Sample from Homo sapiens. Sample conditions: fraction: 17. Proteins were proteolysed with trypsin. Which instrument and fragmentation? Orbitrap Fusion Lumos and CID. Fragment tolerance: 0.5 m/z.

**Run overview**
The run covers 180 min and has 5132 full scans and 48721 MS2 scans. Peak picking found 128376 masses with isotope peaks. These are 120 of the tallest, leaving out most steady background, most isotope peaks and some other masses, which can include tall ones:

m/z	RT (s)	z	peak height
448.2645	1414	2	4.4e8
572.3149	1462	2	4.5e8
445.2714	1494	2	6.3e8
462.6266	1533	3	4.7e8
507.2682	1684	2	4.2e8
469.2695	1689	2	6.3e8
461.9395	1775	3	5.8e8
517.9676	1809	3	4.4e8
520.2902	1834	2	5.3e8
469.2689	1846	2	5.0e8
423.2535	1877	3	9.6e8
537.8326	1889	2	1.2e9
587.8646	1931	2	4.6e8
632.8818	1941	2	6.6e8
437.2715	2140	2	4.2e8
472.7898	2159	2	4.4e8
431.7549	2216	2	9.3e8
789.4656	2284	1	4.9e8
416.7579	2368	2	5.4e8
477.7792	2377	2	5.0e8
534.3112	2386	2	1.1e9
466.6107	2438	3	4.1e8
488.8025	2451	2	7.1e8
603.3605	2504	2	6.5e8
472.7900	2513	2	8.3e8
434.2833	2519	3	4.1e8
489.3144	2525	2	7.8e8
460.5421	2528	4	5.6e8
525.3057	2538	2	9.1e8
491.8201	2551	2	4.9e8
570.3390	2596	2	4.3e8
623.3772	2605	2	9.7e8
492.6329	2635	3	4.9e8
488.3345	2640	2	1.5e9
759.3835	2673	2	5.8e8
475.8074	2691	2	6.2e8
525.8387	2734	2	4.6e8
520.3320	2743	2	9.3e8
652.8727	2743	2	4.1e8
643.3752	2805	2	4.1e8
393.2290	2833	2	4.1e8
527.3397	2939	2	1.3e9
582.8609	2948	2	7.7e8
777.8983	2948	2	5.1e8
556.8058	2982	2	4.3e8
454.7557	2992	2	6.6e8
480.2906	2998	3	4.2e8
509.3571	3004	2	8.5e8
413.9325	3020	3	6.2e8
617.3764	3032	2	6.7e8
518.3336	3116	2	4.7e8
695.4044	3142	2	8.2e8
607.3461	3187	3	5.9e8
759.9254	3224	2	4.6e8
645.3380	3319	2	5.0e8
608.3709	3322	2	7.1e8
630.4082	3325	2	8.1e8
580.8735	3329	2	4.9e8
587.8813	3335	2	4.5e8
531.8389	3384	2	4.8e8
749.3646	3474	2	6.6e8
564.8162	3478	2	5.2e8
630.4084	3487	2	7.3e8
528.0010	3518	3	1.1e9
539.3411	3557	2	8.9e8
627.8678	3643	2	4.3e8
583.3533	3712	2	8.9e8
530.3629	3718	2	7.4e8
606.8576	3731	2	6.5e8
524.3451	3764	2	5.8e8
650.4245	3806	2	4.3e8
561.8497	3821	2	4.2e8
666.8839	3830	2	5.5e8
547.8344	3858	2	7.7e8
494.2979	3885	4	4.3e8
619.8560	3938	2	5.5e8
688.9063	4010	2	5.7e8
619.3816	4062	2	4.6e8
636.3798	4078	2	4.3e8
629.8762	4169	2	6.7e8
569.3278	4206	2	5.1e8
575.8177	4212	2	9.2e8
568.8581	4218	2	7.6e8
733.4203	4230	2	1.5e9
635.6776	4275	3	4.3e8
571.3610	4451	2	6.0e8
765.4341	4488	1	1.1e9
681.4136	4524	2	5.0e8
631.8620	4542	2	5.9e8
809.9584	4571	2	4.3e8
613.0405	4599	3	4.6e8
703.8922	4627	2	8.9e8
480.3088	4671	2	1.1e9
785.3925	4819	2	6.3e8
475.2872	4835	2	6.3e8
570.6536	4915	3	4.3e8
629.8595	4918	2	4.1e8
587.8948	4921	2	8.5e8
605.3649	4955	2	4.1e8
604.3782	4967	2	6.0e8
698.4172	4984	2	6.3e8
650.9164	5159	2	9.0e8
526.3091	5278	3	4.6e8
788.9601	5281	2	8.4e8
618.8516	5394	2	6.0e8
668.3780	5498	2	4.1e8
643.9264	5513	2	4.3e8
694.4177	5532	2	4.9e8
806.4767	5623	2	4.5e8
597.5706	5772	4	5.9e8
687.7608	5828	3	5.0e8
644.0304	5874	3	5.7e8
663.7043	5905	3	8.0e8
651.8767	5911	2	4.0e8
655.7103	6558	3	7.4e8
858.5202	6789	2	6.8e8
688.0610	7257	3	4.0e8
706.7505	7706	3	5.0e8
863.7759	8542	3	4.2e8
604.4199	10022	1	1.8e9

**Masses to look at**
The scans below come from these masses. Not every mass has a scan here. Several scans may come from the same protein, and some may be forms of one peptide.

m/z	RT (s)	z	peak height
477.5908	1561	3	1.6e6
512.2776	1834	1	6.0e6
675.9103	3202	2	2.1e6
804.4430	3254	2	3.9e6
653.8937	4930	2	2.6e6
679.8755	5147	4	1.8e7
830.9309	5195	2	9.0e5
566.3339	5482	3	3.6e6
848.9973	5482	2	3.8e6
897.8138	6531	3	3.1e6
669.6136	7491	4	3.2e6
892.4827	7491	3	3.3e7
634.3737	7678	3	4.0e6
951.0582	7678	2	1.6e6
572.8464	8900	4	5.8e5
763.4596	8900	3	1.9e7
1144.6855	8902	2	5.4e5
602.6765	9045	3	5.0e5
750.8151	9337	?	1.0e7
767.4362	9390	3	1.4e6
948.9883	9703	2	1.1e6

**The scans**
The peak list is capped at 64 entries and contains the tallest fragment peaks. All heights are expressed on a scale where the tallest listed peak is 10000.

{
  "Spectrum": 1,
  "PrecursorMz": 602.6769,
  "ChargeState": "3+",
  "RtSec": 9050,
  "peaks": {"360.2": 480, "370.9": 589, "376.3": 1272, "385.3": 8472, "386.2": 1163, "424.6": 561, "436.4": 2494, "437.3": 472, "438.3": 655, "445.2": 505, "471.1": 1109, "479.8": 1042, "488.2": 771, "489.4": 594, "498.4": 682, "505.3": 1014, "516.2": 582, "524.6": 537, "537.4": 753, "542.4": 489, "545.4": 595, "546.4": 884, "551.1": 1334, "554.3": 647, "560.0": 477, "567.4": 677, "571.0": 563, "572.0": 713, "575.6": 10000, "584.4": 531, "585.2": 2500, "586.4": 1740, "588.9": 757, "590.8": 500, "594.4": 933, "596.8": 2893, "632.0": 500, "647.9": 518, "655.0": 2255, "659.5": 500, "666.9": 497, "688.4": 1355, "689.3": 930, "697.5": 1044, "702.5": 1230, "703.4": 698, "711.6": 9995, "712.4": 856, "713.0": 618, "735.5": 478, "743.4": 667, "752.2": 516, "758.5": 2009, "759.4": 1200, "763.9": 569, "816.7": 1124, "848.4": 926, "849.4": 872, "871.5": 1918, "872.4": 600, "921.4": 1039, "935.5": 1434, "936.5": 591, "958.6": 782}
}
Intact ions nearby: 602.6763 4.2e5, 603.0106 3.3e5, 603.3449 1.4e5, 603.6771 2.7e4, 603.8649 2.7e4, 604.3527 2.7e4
What each peak is: none
Peptide: unassigned

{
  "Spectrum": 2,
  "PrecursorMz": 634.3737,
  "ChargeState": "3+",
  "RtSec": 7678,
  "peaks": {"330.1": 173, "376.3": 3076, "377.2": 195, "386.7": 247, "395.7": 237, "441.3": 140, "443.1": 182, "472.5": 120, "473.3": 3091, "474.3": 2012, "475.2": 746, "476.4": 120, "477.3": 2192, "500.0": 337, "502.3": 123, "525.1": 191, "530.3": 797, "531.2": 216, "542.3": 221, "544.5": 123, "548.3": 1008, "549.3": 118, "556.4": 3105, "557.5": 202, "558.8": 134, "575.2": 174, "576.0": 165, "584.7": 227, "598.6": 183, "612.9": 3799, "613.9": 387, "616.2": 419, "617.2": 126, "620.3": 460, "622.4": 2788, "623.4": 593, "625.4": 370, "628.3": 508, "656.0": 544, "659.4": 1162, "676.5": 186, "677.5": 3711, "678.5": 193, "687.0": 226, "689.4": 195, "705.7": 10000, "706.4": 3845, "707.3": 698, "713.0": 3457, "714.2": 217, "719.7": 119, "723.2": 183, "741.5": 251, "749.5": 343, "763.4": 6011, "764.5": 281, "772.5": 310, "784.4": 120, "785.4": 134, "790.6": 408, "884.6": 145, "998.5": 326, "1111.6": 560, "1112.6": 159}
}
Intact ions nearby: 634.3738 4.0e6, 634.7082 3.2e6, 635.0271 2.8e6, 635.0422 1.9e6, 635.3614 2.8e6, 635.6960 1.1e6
What each peak is:
m/z 376.3: y(1) +K[TMT6plex]
m/z 477.3: y(2) +T
m/z 548.3: y(3) +A
m/z 677.5: y(4) +E
m/z 790.6: y(5) +L
m/z 395.7: y(5)++
m/z 998.5: b(7)
m/z 500.0: b(7)++
m/z 1111.6: b(8) +L
m/z 556.4: b(8)++
m/z 612.9: b(9)++ +L
m/z 713.0: b(11)++ +EA
m/z 763.4: b(12)++ +T
m/z 530.3: y(3)-H2O
m/z 659.4: y(4)-H2O
m/z 772.5: y(5)-H2O
m/z 622.4: y(9)-NH3++
m/z 625.4: b(4)-NH3
m/z 377.2: y(1) isotope
m/z 531.2: y(3)-H2O isotope
m/z 549.3: y(3) isotope
m/z 678.5: y(4) isotope
m/z 1112.6: b(8) isotope
Peptide: [TMT6plex]-ANLNLENLLEATK[TMT6plex] (near certain, 99%)
From: Kinesin-like protein KIF15 (KIF15, Q9NS87)

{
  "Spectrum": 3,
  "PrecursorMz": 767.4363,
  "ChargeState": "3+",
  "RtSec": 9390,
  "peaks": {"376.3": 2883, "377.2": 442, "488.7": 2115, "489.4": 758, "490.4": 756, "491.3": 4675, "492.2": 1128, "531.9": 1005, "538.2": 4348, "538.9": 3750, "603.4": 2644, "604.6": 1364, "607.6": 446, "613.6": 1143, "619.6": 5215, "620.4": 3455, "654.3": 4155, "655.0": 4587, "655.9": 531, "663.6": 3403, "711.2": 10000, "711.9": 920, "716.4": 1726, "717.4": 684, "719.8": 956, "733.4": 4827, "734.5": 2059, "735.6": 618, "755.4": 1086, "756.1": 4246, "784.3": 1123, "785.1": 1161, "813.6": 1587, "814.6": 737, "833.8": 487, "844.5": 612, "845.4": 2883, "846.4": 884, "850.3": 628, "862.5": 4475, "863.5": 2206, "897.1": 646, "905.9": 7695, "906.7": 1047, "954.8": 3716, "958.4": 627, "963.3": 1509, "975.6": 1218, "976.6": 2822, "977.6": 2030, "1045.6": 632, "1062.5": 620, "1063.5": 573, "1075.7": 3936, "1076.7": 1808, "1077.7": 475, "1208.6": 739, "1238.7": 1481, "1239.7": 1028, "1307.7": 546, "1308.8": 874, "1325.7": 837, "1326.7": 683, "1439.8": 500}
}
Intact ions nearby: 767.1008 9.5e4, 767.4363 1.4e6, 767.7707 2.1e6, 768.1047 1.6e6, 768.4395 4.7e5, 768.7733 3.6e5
What each peak is:
m/z 376.3: y(1) +K[TMT6plex]
m/z 491.3: y(2) +D
m/z 733.4: y(4) +NQ
m/z 862.5: y(5) +E
m/z 975.6: y(6) +L
m/z 1062.5: y(7) +S
m/z 531.9: y(7)++
m/z 613.6: y(8)++ +Y
m/z 490.4: b(2) +[TMT6plex]-LF
m/z 603.4: b(3) +L
m/z 813.6: b(5) +PL
m/z 976.6: b(6) +Y
m/z 1075.7: b(7) +V
m/z 538.2: b(7)++
m/z 1238.7: b(8) +Y
m/z 1325.7: b(9) +S
m/z 663.6: b(9)++
m/z 719.8: b(10)++ +L
m/z 784.3: b(11)++ +E
m/z 963.3: b(14)++ +NQD
m/z 716.4: y(4)-NH3
m/z 844.5: y(5)-H2O
m/z 845.4: y(5)-NH3
m/z 1045.6: y(7)-NH3
m/z 1208.6: y(8)-NH3
m/z 711.2: b(10)-H2O++
m/z 619.6: b(8)++ or y(3)
m/z 905.9: b(13)++ or y(13)++
m/z 377.2: y(1) isotope
m/z 492.2: y(2) isotope
m/z 604.6: b(3) isotope
m/z 717.4: y(4)-NH3 isotope
m/z 734.5: y(4) isotope
m/z 814.6: b(5) isotope
m/z 846.4: y(5)-NH3 isotope
m/z 863.5: y(5) isotope
m/z 977.6: b(6) isotope
m/z 1076.7: b(7) isotope
m/z 1239.7: b(8) isotope
m/z 1326.7: b(9) isotope
Peptide: [TMT6plex]-LFLPLYVYSLENQDK[TMT6plex] (near certain, 99%)
From: Protein CLEC16A (CLEC16A, Q2KHT3)

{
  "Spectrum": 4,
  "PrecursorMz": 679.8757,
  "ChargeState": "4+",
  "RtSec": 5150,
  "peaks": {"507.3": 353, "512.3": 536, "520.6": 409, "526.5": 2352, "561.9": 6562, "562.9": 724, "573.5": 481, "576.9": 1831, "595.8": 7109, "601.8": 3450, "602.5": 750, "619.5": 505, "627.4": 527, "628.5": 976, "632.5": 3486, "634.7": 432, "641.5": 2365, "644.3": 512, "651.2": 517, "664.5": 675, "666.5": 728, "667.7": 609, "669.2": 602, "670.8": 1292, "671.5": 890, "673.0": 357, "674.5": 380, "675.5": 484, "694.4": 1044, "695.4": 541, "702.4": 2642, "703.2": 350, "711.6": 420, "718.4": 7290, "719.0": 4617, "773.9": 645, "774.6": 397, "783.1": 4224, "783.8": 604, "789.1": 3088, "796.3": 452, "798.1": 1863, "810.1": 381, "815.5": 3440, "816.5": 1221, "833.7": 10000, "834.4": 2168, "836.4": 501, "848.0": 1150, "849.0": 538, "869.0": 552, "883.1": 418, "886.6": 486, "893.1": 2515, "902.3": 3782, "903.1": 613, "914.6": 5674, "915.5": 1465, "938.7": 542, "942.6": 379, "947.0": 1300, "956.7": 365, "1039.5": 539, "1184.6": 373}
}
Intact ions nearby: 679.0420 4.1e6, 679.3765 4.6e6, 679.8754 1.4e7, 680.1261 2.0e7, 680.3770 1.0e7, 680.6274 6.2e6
What each peak is:
m/z 711.6: y(6)
m/z 561.9: y(10)++
m/z 619.5: y(11)++ +D
m/z 718.4: y(13)++ +PT
m/z 783.1: y(14)++ +E
m/z 833.7: y(15)++ +T
m/z 902.3: y(16)++ +H
m/z 601.8: y(16)+++
m/z 573.5: b(3) +[TMT6plex]-ETI
m/z 702.4: b(4) +E
m/z 815.5: b(5) +L
m/z 914.6: b(6) +V
m/z 526.5: b(7)++ +H
m/z 576.9: b(8)++ +T
m/z 641.5: b(9)++ +E
m/z 798.1: b(12)++ +PTD
m/z 883.1: b(14)++ +VA
m/z 947.0: b(15)++ +Q
m/z 694.4: y(6)-NH3
m/z 893.1: y(16)-H2O++
m/z 789.1: b(12)-H2O++
m/z 695.4: y(6)-NH3 isotope
m/z 703.2: b(4) isotope
m/z 816.5: b(5) isotope
m/z 915.5: b(6) isotope
Peptide: [TMT6plex]-ETIELVHTEPTDVAQLPSRVPR (near certain, 99%)
From: Twinfilin-2 (TWF2, Q6IBS0)

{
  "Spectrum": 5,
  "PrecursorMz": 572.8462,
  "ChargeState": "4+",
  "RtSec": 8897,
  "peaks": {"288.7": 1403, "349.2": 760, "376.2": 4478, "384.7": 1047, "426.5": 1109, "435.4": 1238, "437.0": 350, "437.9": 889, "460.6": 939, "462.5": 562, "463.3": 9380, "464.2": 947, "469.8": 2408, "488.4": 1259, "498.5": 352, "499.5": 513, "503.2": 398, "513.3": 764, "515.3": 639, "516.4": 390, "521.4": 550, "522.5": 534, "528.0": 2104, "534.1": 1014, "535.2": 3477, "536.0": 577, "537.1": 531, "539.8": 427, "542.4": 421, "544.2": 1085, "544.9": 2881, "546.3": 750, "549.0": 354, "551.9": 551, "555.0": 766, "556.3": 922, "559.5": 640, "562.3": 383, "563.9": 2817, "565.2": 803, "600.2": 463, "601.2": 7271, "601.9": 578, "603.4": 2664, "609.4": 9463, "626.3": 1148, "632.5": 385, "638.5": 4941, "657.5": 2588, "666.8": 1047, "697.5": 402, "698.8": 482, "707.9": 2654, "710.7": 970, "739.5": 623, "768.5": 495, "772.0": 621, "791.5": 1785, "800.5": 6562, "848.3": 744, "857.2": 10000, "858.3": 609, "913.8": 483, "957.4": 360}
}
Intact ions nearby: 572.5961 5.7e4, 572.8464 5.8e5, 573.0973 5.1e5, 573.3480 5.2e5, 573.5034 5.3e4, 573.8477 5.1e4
What each peak is:
m/z 376.2: y(1) +K[TMT6plex]
m/z 463.3: y(2) +S
m/z 288.7: y(3)++ +I
m/z 437.9: y(6)++ +QGL
m/z 488.4: y(7)++ +T
m/z 666.8: y(10)++ +MLI
m/z 710.7: y(11)++ +S
m/z 513.3: b(3) +[TMT6plex]-SVP
m/z 626.3: b(4) +L
m/z 697.5: b(5) +A
m/z 768.5: b(6) +A
m/z 435.4: b(7)++ +T
m/z 544.2: b(9)++ +SM
m/z 657.5: b(11)++ +LI
m/z 707.9: b(12)++ +T
m/z 772.0: b(13)++ +Q
m/z 800.5: b(14)++ +G
m/z 857.2: b(15)++ +L
m/z 535.2: b(9)-H2O++
m/z 791.5: b(14)-H2O++
m/z 601.2: y(9)++ or b(10)++
m/z 464.2: y(2) isotope
Peptide: [TMT6plex]-SVPLAATSMLITQGLISK[TMT6plex] (near certain, 99%)
From: OCIA domain-containing protein 1 (OCIAD1, Q9NX40)

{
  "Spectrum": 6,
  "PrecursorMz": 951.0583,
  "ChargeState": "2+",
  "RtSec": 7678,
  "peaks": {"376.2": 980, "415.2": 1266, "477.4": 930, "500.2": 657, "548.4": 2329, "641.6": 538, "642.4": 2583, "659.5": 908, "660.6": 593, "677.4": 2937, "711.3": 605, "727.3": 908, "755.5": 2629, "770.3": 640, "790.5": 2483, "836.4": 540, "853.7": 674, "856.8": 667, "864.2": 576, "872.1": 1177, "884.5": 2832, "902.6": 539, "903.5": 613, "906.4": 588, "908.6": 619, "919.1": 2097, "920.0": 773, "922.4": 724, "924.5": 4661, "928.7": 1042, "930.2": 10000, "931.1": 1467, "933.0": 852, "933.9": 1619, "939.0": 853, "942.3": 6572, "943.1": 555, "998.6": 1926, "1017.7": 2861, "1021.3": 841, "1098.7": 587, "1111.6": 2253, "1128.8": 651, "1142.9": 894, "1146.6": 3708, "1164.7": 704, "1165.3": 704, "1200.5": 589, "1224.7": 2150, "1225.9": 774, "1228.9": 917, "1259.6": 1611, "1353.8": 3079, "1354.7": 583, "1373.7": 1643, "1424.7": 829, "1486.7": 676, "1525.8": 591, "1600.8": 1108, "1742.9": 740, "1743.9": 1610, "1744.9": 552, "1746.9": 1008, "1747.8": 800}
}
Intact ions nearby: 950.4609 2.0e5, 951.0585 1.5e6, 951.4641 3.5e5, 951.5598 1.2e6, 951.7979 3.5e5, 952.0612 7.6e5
The same neutral mass as scan 2, at another charge and at about the same time. Recurring here: that scan's b(7), b(8), y(1), y(2), y(3), y(4) and y(5).
What each peak is:
m/z 376.2: y(1) +K[TMT6plex]
m/z 477.4: y(2) +T
m/z 548.4: y(3) +A
m/z 677.4: y(4) +E
m/z 790.5: y(5) +L
m/z 903.5: y(6) +L
m/z 1017.7: y(7) +N
m/z 1146.6: y(8) +E
m/z 1259.6: y(9) +L
m/z 1373.7: y(10) +N
m/z 1600.8: y(12) +NL
m/z 415.2: b(2) +[TMT6plex]-AN
m/z 642.4: b(4) +LN
m/z 755.5: b(5) +L
m/z 884.5: b(6) +E
m/z 998.6: b(7) +N
m/z 1111.6: b(8) +L
m/z 1224.7: b(9) +L
m/z 1353.8: b(10) +E
m/z 1424.7: b(11) +A
m/z 1525.8: b(12) +T
m/z 659.5: y(4)-H2O
m/z 1128.8: y(8)-H2O
m/z 942.3: parent-H2O++
m/z 1225.9: b(9) isotope
m/z 1354.7: b(10) isotope
Peptide: [TMT6plex]-ANLNLENLLEATK[TMT6plex] (near certain, 99%)
From: Kinesin-like protein KIF15 (KIF15, Q9NS87)

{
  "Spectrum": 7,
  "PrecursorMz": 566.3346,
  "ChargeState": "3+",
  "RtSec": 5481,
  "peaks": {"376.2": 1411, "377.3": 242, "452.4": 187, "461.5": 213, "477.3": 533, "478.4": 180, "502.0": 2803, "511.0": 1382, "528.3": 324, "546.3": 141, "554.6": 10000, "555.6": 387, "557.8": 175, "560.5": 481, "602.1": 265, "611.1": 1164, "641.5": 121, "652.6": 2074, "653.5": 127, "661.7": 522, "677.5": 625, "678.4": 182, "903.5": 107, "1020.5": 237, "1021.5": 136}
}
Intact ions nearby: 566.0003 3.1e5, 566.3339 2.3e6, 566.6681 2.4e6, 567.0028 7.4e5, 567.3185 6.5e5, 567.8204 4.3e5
What each peak is:
m/z 376.2: y(1) +K[TMT6plex]
m/z 477.3: y(2) +T
m/z 677.5: y(4) +LS
m/z 377.3: b(1) +[TMT6plex]-F
m/z 461.5: b(6)++
m/z 1020.5: b(7) +V
m/z 511.0: b(7)++
m/z 611.1: b(9)++ +LS
m/z 661.7: b(10)++ +T
m/z 502.0: b(7)-H2O++
m/z 652.6: b(10)-H2O++ or y(10)-NH3++
m/z 678.4: y(4) isotope
m/z 1021.5: b(7) isotope
Peptide: [TMT6plex]-FTVNETVLSTK[TMT6plex] (near certain, 99%)
From: Nucleolar pre-ribosomal-associated protein 1 (URB1, O60287)

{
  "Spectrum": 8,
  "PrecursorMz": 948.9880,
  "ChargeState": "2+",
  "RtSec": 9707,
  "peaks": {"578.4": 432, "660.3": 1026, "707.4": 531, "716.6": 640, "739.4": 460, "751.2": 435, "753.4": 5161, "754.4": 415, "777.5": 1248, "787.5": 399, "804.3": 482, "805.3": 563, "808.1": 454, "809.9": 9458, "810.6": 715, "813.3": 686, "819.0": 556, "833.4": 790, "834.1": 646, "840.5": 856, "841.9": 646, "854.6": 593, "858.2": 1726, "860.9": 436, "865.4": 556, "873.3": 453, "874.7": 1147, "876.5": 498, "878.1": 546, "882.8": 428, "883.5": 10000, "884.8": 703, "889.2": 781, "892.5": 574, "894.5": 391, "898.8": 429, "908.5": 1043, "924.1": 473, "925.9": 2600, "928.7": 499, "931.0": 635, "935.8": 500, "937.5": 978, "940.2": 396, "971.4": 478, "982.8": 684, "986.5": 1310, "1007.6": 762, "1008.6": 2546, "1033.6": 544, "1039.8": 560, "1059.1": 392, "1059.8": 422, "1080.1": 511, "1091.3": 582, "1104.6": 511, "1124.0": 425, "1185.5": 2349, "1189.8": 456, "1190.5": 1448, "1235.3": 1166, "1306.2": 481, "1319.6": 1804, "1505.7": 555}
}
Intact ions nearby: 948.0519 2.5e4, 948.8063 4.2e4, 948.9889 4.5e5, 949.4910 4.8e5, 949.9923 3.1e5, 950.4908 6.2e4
What each peak is:
m/z 578.4: y(4)
m/z 707.4: y(5) +E
m/z 854.6: y(6) +F
m/z 787.5: b(5)
m/z 858.2: b(6) +A
m/z 986.5: b(7) +Q
m/z 1190.5: b(9) +GF
m/z 1319.6: b(10) +E
m/z 1505.7: b(11) +W
m/z 840.5: b(6)-H2O
Peptide: [TMT6plex]-LDSQNAQGFEWLFL (very likely, 90%)
From: Twinfilin-2 (TWF2, Q6IBS0)

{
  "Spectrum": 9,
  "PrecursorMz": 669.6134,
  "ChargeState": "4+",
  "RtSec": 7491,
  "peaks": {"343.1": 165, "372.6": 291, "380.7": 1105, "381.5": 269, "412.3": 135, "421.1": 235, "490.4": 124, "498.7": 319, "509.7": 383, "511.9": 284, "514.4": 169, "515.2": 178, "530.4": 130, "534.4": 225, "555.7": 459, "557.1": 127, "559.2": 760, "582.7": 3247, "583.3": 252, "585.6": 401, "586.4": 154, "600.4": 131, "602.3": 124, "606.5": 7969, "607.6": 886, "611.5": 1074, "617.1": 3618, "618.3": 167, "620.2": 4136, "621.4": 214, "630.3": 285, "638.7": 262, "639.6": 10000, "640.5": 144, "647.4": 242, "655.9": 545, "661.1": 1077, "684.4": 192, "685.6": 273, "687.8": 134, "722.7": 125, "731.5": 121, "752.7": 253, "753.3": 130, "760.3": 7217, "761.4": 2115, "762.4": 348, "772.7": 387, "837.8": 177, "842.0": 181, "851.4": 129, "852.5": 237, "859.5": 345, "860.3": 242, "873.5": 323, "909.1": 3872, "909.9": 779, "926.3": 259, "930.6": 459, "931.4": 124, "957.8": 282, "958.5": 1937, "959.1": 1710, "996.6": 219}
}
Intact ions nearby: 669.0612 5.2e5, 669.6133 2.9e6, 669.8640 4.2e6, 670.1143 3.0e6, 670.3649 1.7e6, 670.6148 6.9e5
What each peak is:
m/z 421.1: y(3) +MDR
m/z 760.3: y(6) +PEI
m/z 380.7: y(6)++
m/z 859.5: y(7) +V
m/z 930.6: y(8) +A
m/z 957.8: y(15)++
m/z 617.1: b(7)++
m/z 772.7: b(10)++ +PTL
m/z 873.5: b(12)++ +MA
m/z 909.1: b(13)++ +A
m/z 958.5: b(14)++ +V
m/z 761.4: y(6) isotope
m/z 860.3: y(7) isotope
m/z 931.4: y(8) isotope
Peptide: [TMT6plex]-GDC[Carbamidomethyl]TVLK[TMT6plex]PTLMAAVPEIMDR (very likely, 90%)
From: Long-chain-fatty-acid--CoA ligase 4 (ACSL4, O60488)

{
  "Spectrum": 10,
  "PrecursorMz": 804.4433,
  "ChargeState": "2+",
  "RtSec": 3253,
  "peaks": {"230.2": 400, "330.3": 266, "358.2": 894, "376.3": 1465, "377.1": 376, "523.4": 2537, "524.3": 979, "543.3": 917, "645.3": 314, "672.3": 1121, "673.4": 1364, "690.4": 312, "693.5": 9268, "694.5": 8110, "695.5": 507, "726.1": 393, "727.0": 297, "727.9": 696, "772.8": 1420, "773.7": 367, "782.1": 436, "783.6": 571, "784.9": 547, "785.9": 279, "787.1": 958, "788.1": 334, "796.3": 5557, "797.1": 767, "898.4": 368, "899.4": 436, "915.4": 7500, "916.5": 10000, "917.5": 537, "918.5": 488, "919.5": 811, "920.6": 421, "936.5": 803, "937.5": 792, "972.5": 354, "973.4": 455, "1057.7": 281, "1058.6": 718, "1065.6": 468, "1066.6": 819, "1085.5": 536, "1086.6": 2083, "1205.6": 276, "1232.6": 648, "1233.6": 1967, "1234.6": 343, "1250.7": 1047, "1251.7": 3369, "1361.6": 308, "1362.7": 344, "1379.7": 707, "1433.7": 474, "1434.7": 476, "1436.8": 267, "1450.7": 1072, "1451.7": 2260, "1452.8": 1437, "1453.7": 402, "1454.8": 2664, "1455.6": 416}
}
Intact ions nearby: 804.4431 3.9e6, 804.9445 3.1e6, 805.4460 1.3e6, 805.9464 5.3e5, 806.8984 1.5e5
What each peak is:
m/z 376.3: y(1) +K[TMT6plex]
m/z 523.4: y(2) +F
m/z 693.5: y(4) +GI
m/z 936.5: y(6) +QD
m/z 1065.6: y(7) +E
m/z 1250.7: y(9) +GQ
m/z 358.2: b(1) +[TMT6plex]-Q
m/z 543.3: b(3) +GQ
m/z 672.3: b(4) +E
m/z 915.4: b(6) +QD
m/z 972.5: b(7) +G
m/z 1085.5: b(8) +I
m/z 919.5: y(6)-NH3
m/z 1233.6: y(9)-NH3
m/z 898.4: b(6)-NH3
m/z 330.3: a(1)
m/z 796.3: parent-NH3++
m/z 377.1: y(1) isotope
m/z 524.3: y(2) isotope
m/z 920.6: y(6)-NH3 isotope
m/z 1234.6: y(9)-NH3 isotope
Peptide: [TMT6plex]-QGQEQDGIFK[TMT6plex] (near certain, 99%)
From: NBAS subunit of NRZ tethering complex (NBAS, A2RRP1)

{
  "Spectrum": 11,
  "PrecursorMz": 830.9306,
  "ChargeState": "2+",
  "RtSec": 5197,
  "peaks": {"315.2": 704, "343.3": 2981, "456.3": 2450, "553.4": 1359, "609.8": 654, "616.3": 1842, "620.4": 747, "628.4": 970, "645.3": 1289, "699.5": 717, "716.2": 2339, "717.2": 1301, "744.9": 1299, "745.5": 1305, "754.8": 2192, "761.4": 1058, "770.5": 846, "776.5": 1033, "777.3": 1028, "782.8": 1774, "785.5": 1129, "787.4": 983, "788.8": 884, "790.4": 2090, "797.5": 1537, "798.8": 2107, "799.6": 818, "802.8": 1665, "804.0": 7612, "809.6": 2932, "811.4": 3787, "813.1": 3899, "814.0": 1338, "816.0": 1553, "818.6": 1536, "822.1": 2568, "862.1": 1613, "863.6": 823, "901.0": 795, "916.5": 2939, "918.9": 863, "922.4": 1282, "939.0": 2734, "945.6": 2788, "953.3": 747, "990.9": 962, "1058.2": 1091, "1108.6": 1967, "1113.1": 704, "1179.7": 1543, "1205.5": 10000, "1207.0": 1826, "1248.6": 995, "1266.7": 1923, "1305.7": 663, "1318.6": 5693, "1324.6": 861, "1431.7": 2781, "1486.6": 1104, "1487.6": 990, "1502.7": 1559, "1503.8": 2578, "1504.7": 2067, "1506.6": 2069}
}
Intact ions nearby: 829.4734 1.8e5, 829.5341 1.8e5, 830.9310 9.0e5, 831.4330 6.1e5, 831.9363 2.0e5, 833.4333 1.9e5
What each peak is:
m/z 553.4: y(5)
m/z 716.2: y(6) +Y
m/z 916.5: y(8) +SL
m/z 1205.5: y(10) +C[Carbamidomethyl]E
m/z 1318.6: y(11) +I
m/z 343.3: b(1) +[TMT6plex]-L
m/z 456.3: b(2) +I
m/z 616.3: b(3) +C[Carbamidomethyl]
m/z 745.5: b(4) +E
m/z 945.6: b(6) +SL
m/z 1108.6: b(7) +Y
m/z 1179.7: b(8) +A
m/z 1266.7: b(9) +S
m/z 1486.6: b(11) +GY
m/z 699.5: y(6)-NH3
m/z 811.4: y(7)-H2O
m/z 1248.6: b(9)-H2O
m/z 1305.7: b(10)-H2O
m/z 315.2: a(1)
m/z 822.1: parent-H2O++
m/z 717.2: y(6) isotope
m/z 1487.6: b(11) isotope
Peptide: [TMT6plex]-LIC[Carbamidomethyl]ESLYASGYR (near certain, 99%)
From: Nucleolar pre-ribosomal-associated protein 1 (URB1, O60287)

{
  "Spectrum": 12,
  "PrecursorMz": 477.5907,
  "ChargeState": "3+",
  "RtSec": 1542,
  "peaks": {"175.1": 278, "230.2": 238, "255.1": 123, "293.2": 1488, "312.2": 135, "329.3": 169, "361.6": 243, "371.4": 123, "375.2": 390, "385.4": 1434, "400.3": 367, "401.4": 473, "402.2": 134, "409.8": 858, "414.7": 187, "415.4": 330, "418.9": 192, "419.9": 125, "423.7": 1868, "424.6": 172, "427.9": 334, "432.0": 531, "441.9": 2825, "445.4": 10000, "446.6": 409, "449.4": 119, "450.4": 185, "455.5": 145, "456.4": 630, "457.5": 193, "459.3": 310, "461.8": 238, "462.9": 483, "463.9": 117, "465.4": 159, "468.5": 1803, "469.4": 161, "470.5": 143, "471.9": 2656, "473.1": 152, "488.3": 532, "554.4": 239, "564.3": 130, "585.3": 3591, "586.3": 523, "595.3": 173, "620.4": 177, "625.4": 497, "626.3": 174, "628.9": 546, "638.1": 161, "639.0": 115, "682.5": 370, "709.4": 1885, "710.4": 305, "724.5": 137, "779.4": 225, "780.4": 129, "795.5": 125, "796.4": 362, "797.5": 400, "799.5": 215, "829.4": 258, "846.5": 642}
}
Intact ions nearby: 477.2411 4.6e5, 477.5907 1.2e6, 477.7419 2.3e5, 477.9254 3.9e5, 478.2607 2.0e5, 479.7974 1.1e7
What each peak is:
m/z 175.1: y(1) +R
m/z 375.2: y(3) +AE
m/z 488.3: y(4) +L
m/z 585.3: y(5) +P
m/z 293.2: y(5)++
m/z 709.4: b(4)
m/z 846.5: b(5) +H
m/z 423.7: b(5)++
m/z 628.9: b(9)++
m/z 409.8: y(7)-H2O++
m/z 829.4: b(5)-NH3
m/z 586.3: y(5) isotope
m/z 710.4: b(4) isotope
Peptide: [TMT6plex]-TTYNHPLAER (near certain, 99%)
From: Protein CLEC16A (CLEC16A, Q2KHT3)

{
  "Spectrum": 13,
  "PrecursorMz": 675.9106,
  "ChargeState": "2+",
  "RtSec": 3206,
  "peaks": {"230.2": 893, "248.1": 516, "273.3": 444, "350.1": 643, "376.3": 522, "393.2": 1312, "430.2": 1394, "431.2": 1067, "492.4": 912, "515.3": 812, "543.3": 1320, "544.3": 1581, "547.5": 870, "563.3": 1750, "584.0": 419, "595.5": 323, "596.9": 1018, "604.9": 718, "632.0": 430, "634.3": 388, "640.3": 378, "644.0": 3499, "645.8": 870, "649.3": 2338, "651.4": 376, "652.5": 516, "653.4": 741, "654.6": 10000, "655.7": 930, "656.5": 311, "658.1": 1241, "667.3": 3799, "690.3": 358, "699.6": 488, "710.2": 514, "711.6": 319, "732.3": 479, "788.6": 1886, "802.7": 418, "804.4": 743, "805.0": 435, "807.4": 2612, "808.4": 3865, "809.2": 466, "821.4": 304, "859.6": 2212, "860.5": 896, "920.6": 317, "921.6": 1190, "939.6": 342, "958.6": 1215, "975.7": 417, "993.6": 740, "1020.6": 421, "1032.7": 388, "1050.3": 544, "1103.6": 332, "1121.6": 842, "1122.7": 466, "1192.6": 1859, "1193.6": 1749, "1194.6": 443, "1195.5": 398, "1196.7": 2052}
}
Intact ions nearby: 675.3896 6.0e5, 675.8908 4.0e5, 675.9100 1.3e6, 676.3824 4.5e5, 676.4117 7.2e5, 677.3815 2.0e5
What each peak is:
m/z 376.3: y(1) +K[TMT6plex]
m/z 547.5: y(3) +NG
m/z 788.6: y(5) +LQ
m/z 859.6: y(6) +A
m/z 430.2: y(6)++
m/z 958.6: y(7) +V
m/z 393.2: b(1) +[TMT6plex]-Y
m/z 492.4: b(2) +V
m/z 563.3: b(3) +A
m/z 804.4: b(5) +LQ
m/z 975.7: b(7) +NG
m/z 667.3: parent-H2O++
m/z 860.5: y(6) isotope
Peptide: [TMT6plex]-YVALQNGK[TMT6plex] (very likely, 95%)
From: Serine/threonine-protein kinase MARK1 (MARK1, Q9P0L2)

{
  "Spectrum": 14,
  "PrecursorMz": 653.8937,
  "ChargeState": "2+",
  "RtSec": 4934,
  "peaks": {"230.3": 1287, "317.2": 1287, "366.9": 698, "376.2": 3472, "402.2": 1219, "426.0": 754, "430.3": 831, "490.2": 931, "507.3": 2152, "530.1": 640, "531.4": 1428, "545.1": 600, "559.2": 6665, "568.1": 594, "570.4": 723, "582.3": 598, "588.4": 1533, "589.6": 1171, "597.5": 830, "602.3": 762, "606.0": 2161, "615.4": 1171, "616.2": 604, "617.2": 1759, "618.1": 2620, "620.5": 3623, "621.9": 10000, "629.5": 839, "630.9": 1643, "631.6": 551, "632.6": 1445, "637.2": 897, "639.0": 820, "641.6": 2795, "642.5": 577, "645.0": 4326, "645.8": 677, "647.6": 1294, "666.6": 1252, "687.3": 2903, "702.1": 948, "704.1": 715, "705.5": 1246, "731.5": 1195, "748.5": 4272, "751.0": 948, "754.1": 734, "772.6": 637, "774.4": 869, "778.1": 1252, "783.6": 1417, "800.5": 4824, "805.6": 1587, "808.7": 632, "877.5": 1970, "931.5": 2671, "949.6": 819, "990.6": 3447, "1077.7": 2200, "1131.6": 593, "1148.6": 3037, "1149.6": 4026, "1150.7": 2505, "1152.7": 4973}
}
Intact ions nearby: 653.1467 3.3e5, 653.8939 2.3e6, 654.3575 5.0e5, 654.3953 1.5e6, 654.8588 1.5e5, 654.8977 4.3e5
What each peak is:
m/z 376.2: y(1) +K[TMT6plex]
m/z 507.3: y(2) +M
m/z 620.5: y(3) +I
m/z 748.5: y(4) +Q
m/z 877.5: y(5) +E
m/z 990.6: y(6) +L
m/z 317.2: b(1) +[TMT6plex]-S
m/z 430.3: b(2) +L
m/z 559.2: b(3) +E
m/z 687.3: b(4) +Q
m/z 800.5: b(5) +I
m/z 931.5: b(6) +M
m/z 602.3: y(3)-H2O
m/z 731.5: y(4)-NH3
m/z 531.4: a(3)
m/z 645.0: parent-H2O++
Peptide: [TMT6plex]-SLEQIMK[TMT6plex] (very likely, 85%); [TMT6plex]-SLEQLMK[TMT6plex] (long shot, 10%)
The sequence fits with Ile and with Leu.
From: Serine/threonine-protein kinase MARK1 (MARK1, Q9P0L2) (or a close relative)

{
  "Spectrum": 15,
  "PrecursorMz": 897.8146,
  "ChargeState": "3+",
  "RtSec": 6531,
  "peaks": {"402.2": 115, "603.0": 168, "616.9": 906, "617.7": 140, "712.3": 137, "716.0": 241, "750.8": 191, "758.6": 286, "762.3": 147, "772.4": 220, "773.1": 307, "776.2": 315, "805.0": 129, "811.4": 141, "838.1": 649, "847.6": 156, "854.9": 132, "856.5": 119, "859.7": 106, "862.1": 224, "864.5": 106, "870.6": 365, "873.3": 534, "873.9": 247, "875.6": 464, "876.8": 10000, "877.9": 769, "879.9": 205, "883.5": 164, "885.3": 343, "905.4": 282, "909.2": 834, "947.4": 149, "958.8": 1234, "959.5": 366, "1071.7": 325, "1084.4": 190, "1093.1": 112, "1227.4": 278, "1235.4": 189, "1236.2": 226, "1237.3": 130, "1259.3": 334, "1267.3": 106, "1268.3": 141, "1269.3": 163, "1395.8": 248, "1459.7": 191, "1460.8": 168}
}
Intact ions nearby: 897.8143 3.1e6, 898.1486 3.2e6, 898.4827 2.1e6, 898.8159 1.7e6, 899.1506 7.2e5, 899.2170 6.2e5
Compared with scan 9, the neutral mass is about 16.00 Da heavier. The peaks in common include that scan's b(7)++, b(12)++ and b(14)++.
What each peak is:
m/z 616.9: b(7)++
m/z 716.0: b(9)++ +PT
m/z 838.1: b(11)++ +LM
m/z 873.9: b(12)++ +A
m/z 958.8: b(14)++ +AV
m/z 1071.7: b(16)++ +PE
m/z 1259.3: b(19)++ +IM[Oxidation]D
m/z 909.2: y(14)++ or b(13)++
Peptide: [TMT6plex]-GDC[Carbamidomethyl]TVLK[TMT6plex]PTLMAAVPEIM[Oxidation]DR (near certain, 99%)
From: Long-chain-fatty-acid--CoA ligase 4 (ACSL4, O60488)

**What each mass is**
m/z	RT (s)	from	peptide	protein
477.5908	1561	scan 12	[TMT6plex]-TTYNHPLAER	CLEC16A
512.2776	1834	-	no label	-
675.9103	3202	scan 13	[TMT6plex]-YVALQNGK[TMT6plex]	MARK1
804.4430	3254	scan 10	[TMT6plex]-QGQEQDGIFK[TMT6plex]	NBAS
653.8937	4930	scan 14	[TMT6plex]-SLEQIMK[TMT6plex]	MARK1 (or a close relative)
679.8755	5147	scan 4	[TMT6plex]-ETIELVHTEPTDVAQLPSRVPR	TWF2
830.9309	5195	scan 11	[TMT6plex]-LIC[Carbamidomethyl]ESLYASGYR	URB1
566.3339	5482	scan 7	[TMT6plex]-FTVNETVLSTK[TMT6plex]	URB1
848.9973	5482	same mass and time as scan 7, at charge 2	[TMT6plex]-FTVNETVLSTK[TMT6plex]	URB1
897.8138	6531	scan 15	[TMT6plex]-GDC[Carbamidomethyl]TVLK[TMT6plex]PTLMAAVPEIM[Oxidation]DR	ACSL4
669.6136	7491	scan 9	[TMT6plex]-GDC[Carbamidomethyl]TVLK[TMT6plex]PTLMAAVPEIMDR	ACSL4
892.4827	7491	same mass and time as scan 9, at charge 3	[TMT6plex]-GDC[Carbamidomethyl]TVLK[TMT6plex]PTLMAAVPEIMDR	ACSL4
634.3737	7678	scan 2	[TMT6plex]-ANLNLENLLEATK[TMT6plex]	KIF15
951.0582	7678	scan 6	[TMT6plex]-ANLNLENLLEATK[TMT6plex]	KIF15
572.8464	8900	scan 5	[TMT6plex]-SVPLAATSMLITQGLISK[TMT6plex]	OCIAD1
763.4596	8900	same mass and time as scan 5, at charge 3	[TMT6plex]-SVPLAATSMLITQGLISK[TMT6plex]	OCIAD1
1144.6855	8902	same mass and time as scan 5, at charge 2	[TMT6plex]-SVPLAATSMLITQGLISK[TMT6plex]	OCIAD1
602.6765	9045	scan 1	no label	-
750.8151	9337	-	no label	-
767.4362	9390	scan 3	[TMT6plex]-LFLPLYVYSLENQDK[TMT6plex]	CLEC16A
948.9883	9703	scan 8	[TMT6plex]-LDSQNAQGFEWLFL	TWF2

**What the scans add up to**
- Scans 3 and 12: 2 peptides of Protein CLEC16A (CLEC16A, Q2KHT3). These scans cover residues 287-301 and 533-542 of its 1053 residues.
- Scans 4 and 8: 2 peptides of Twinfilin-2 (TWF2, Q6IBS0). These scans cover residues 73-86 and 210-231 of its 349 residues.
- Scans 7 and 11: 2 peptides of Nucleolar pre-ribosomal-associated protein 1 (URB1, O60287). These scans cover residues 134-145 and 1966-1976 of its 2271 residues.
- Scans 13 and 14: 2 peptides of Serine/threonine-protein kinase MARK1 (MARK1, Q9P0L2). These scans cover residues 301-307 and 514-521 of its 795 residues. 1 of the peptides could also come from a close relative.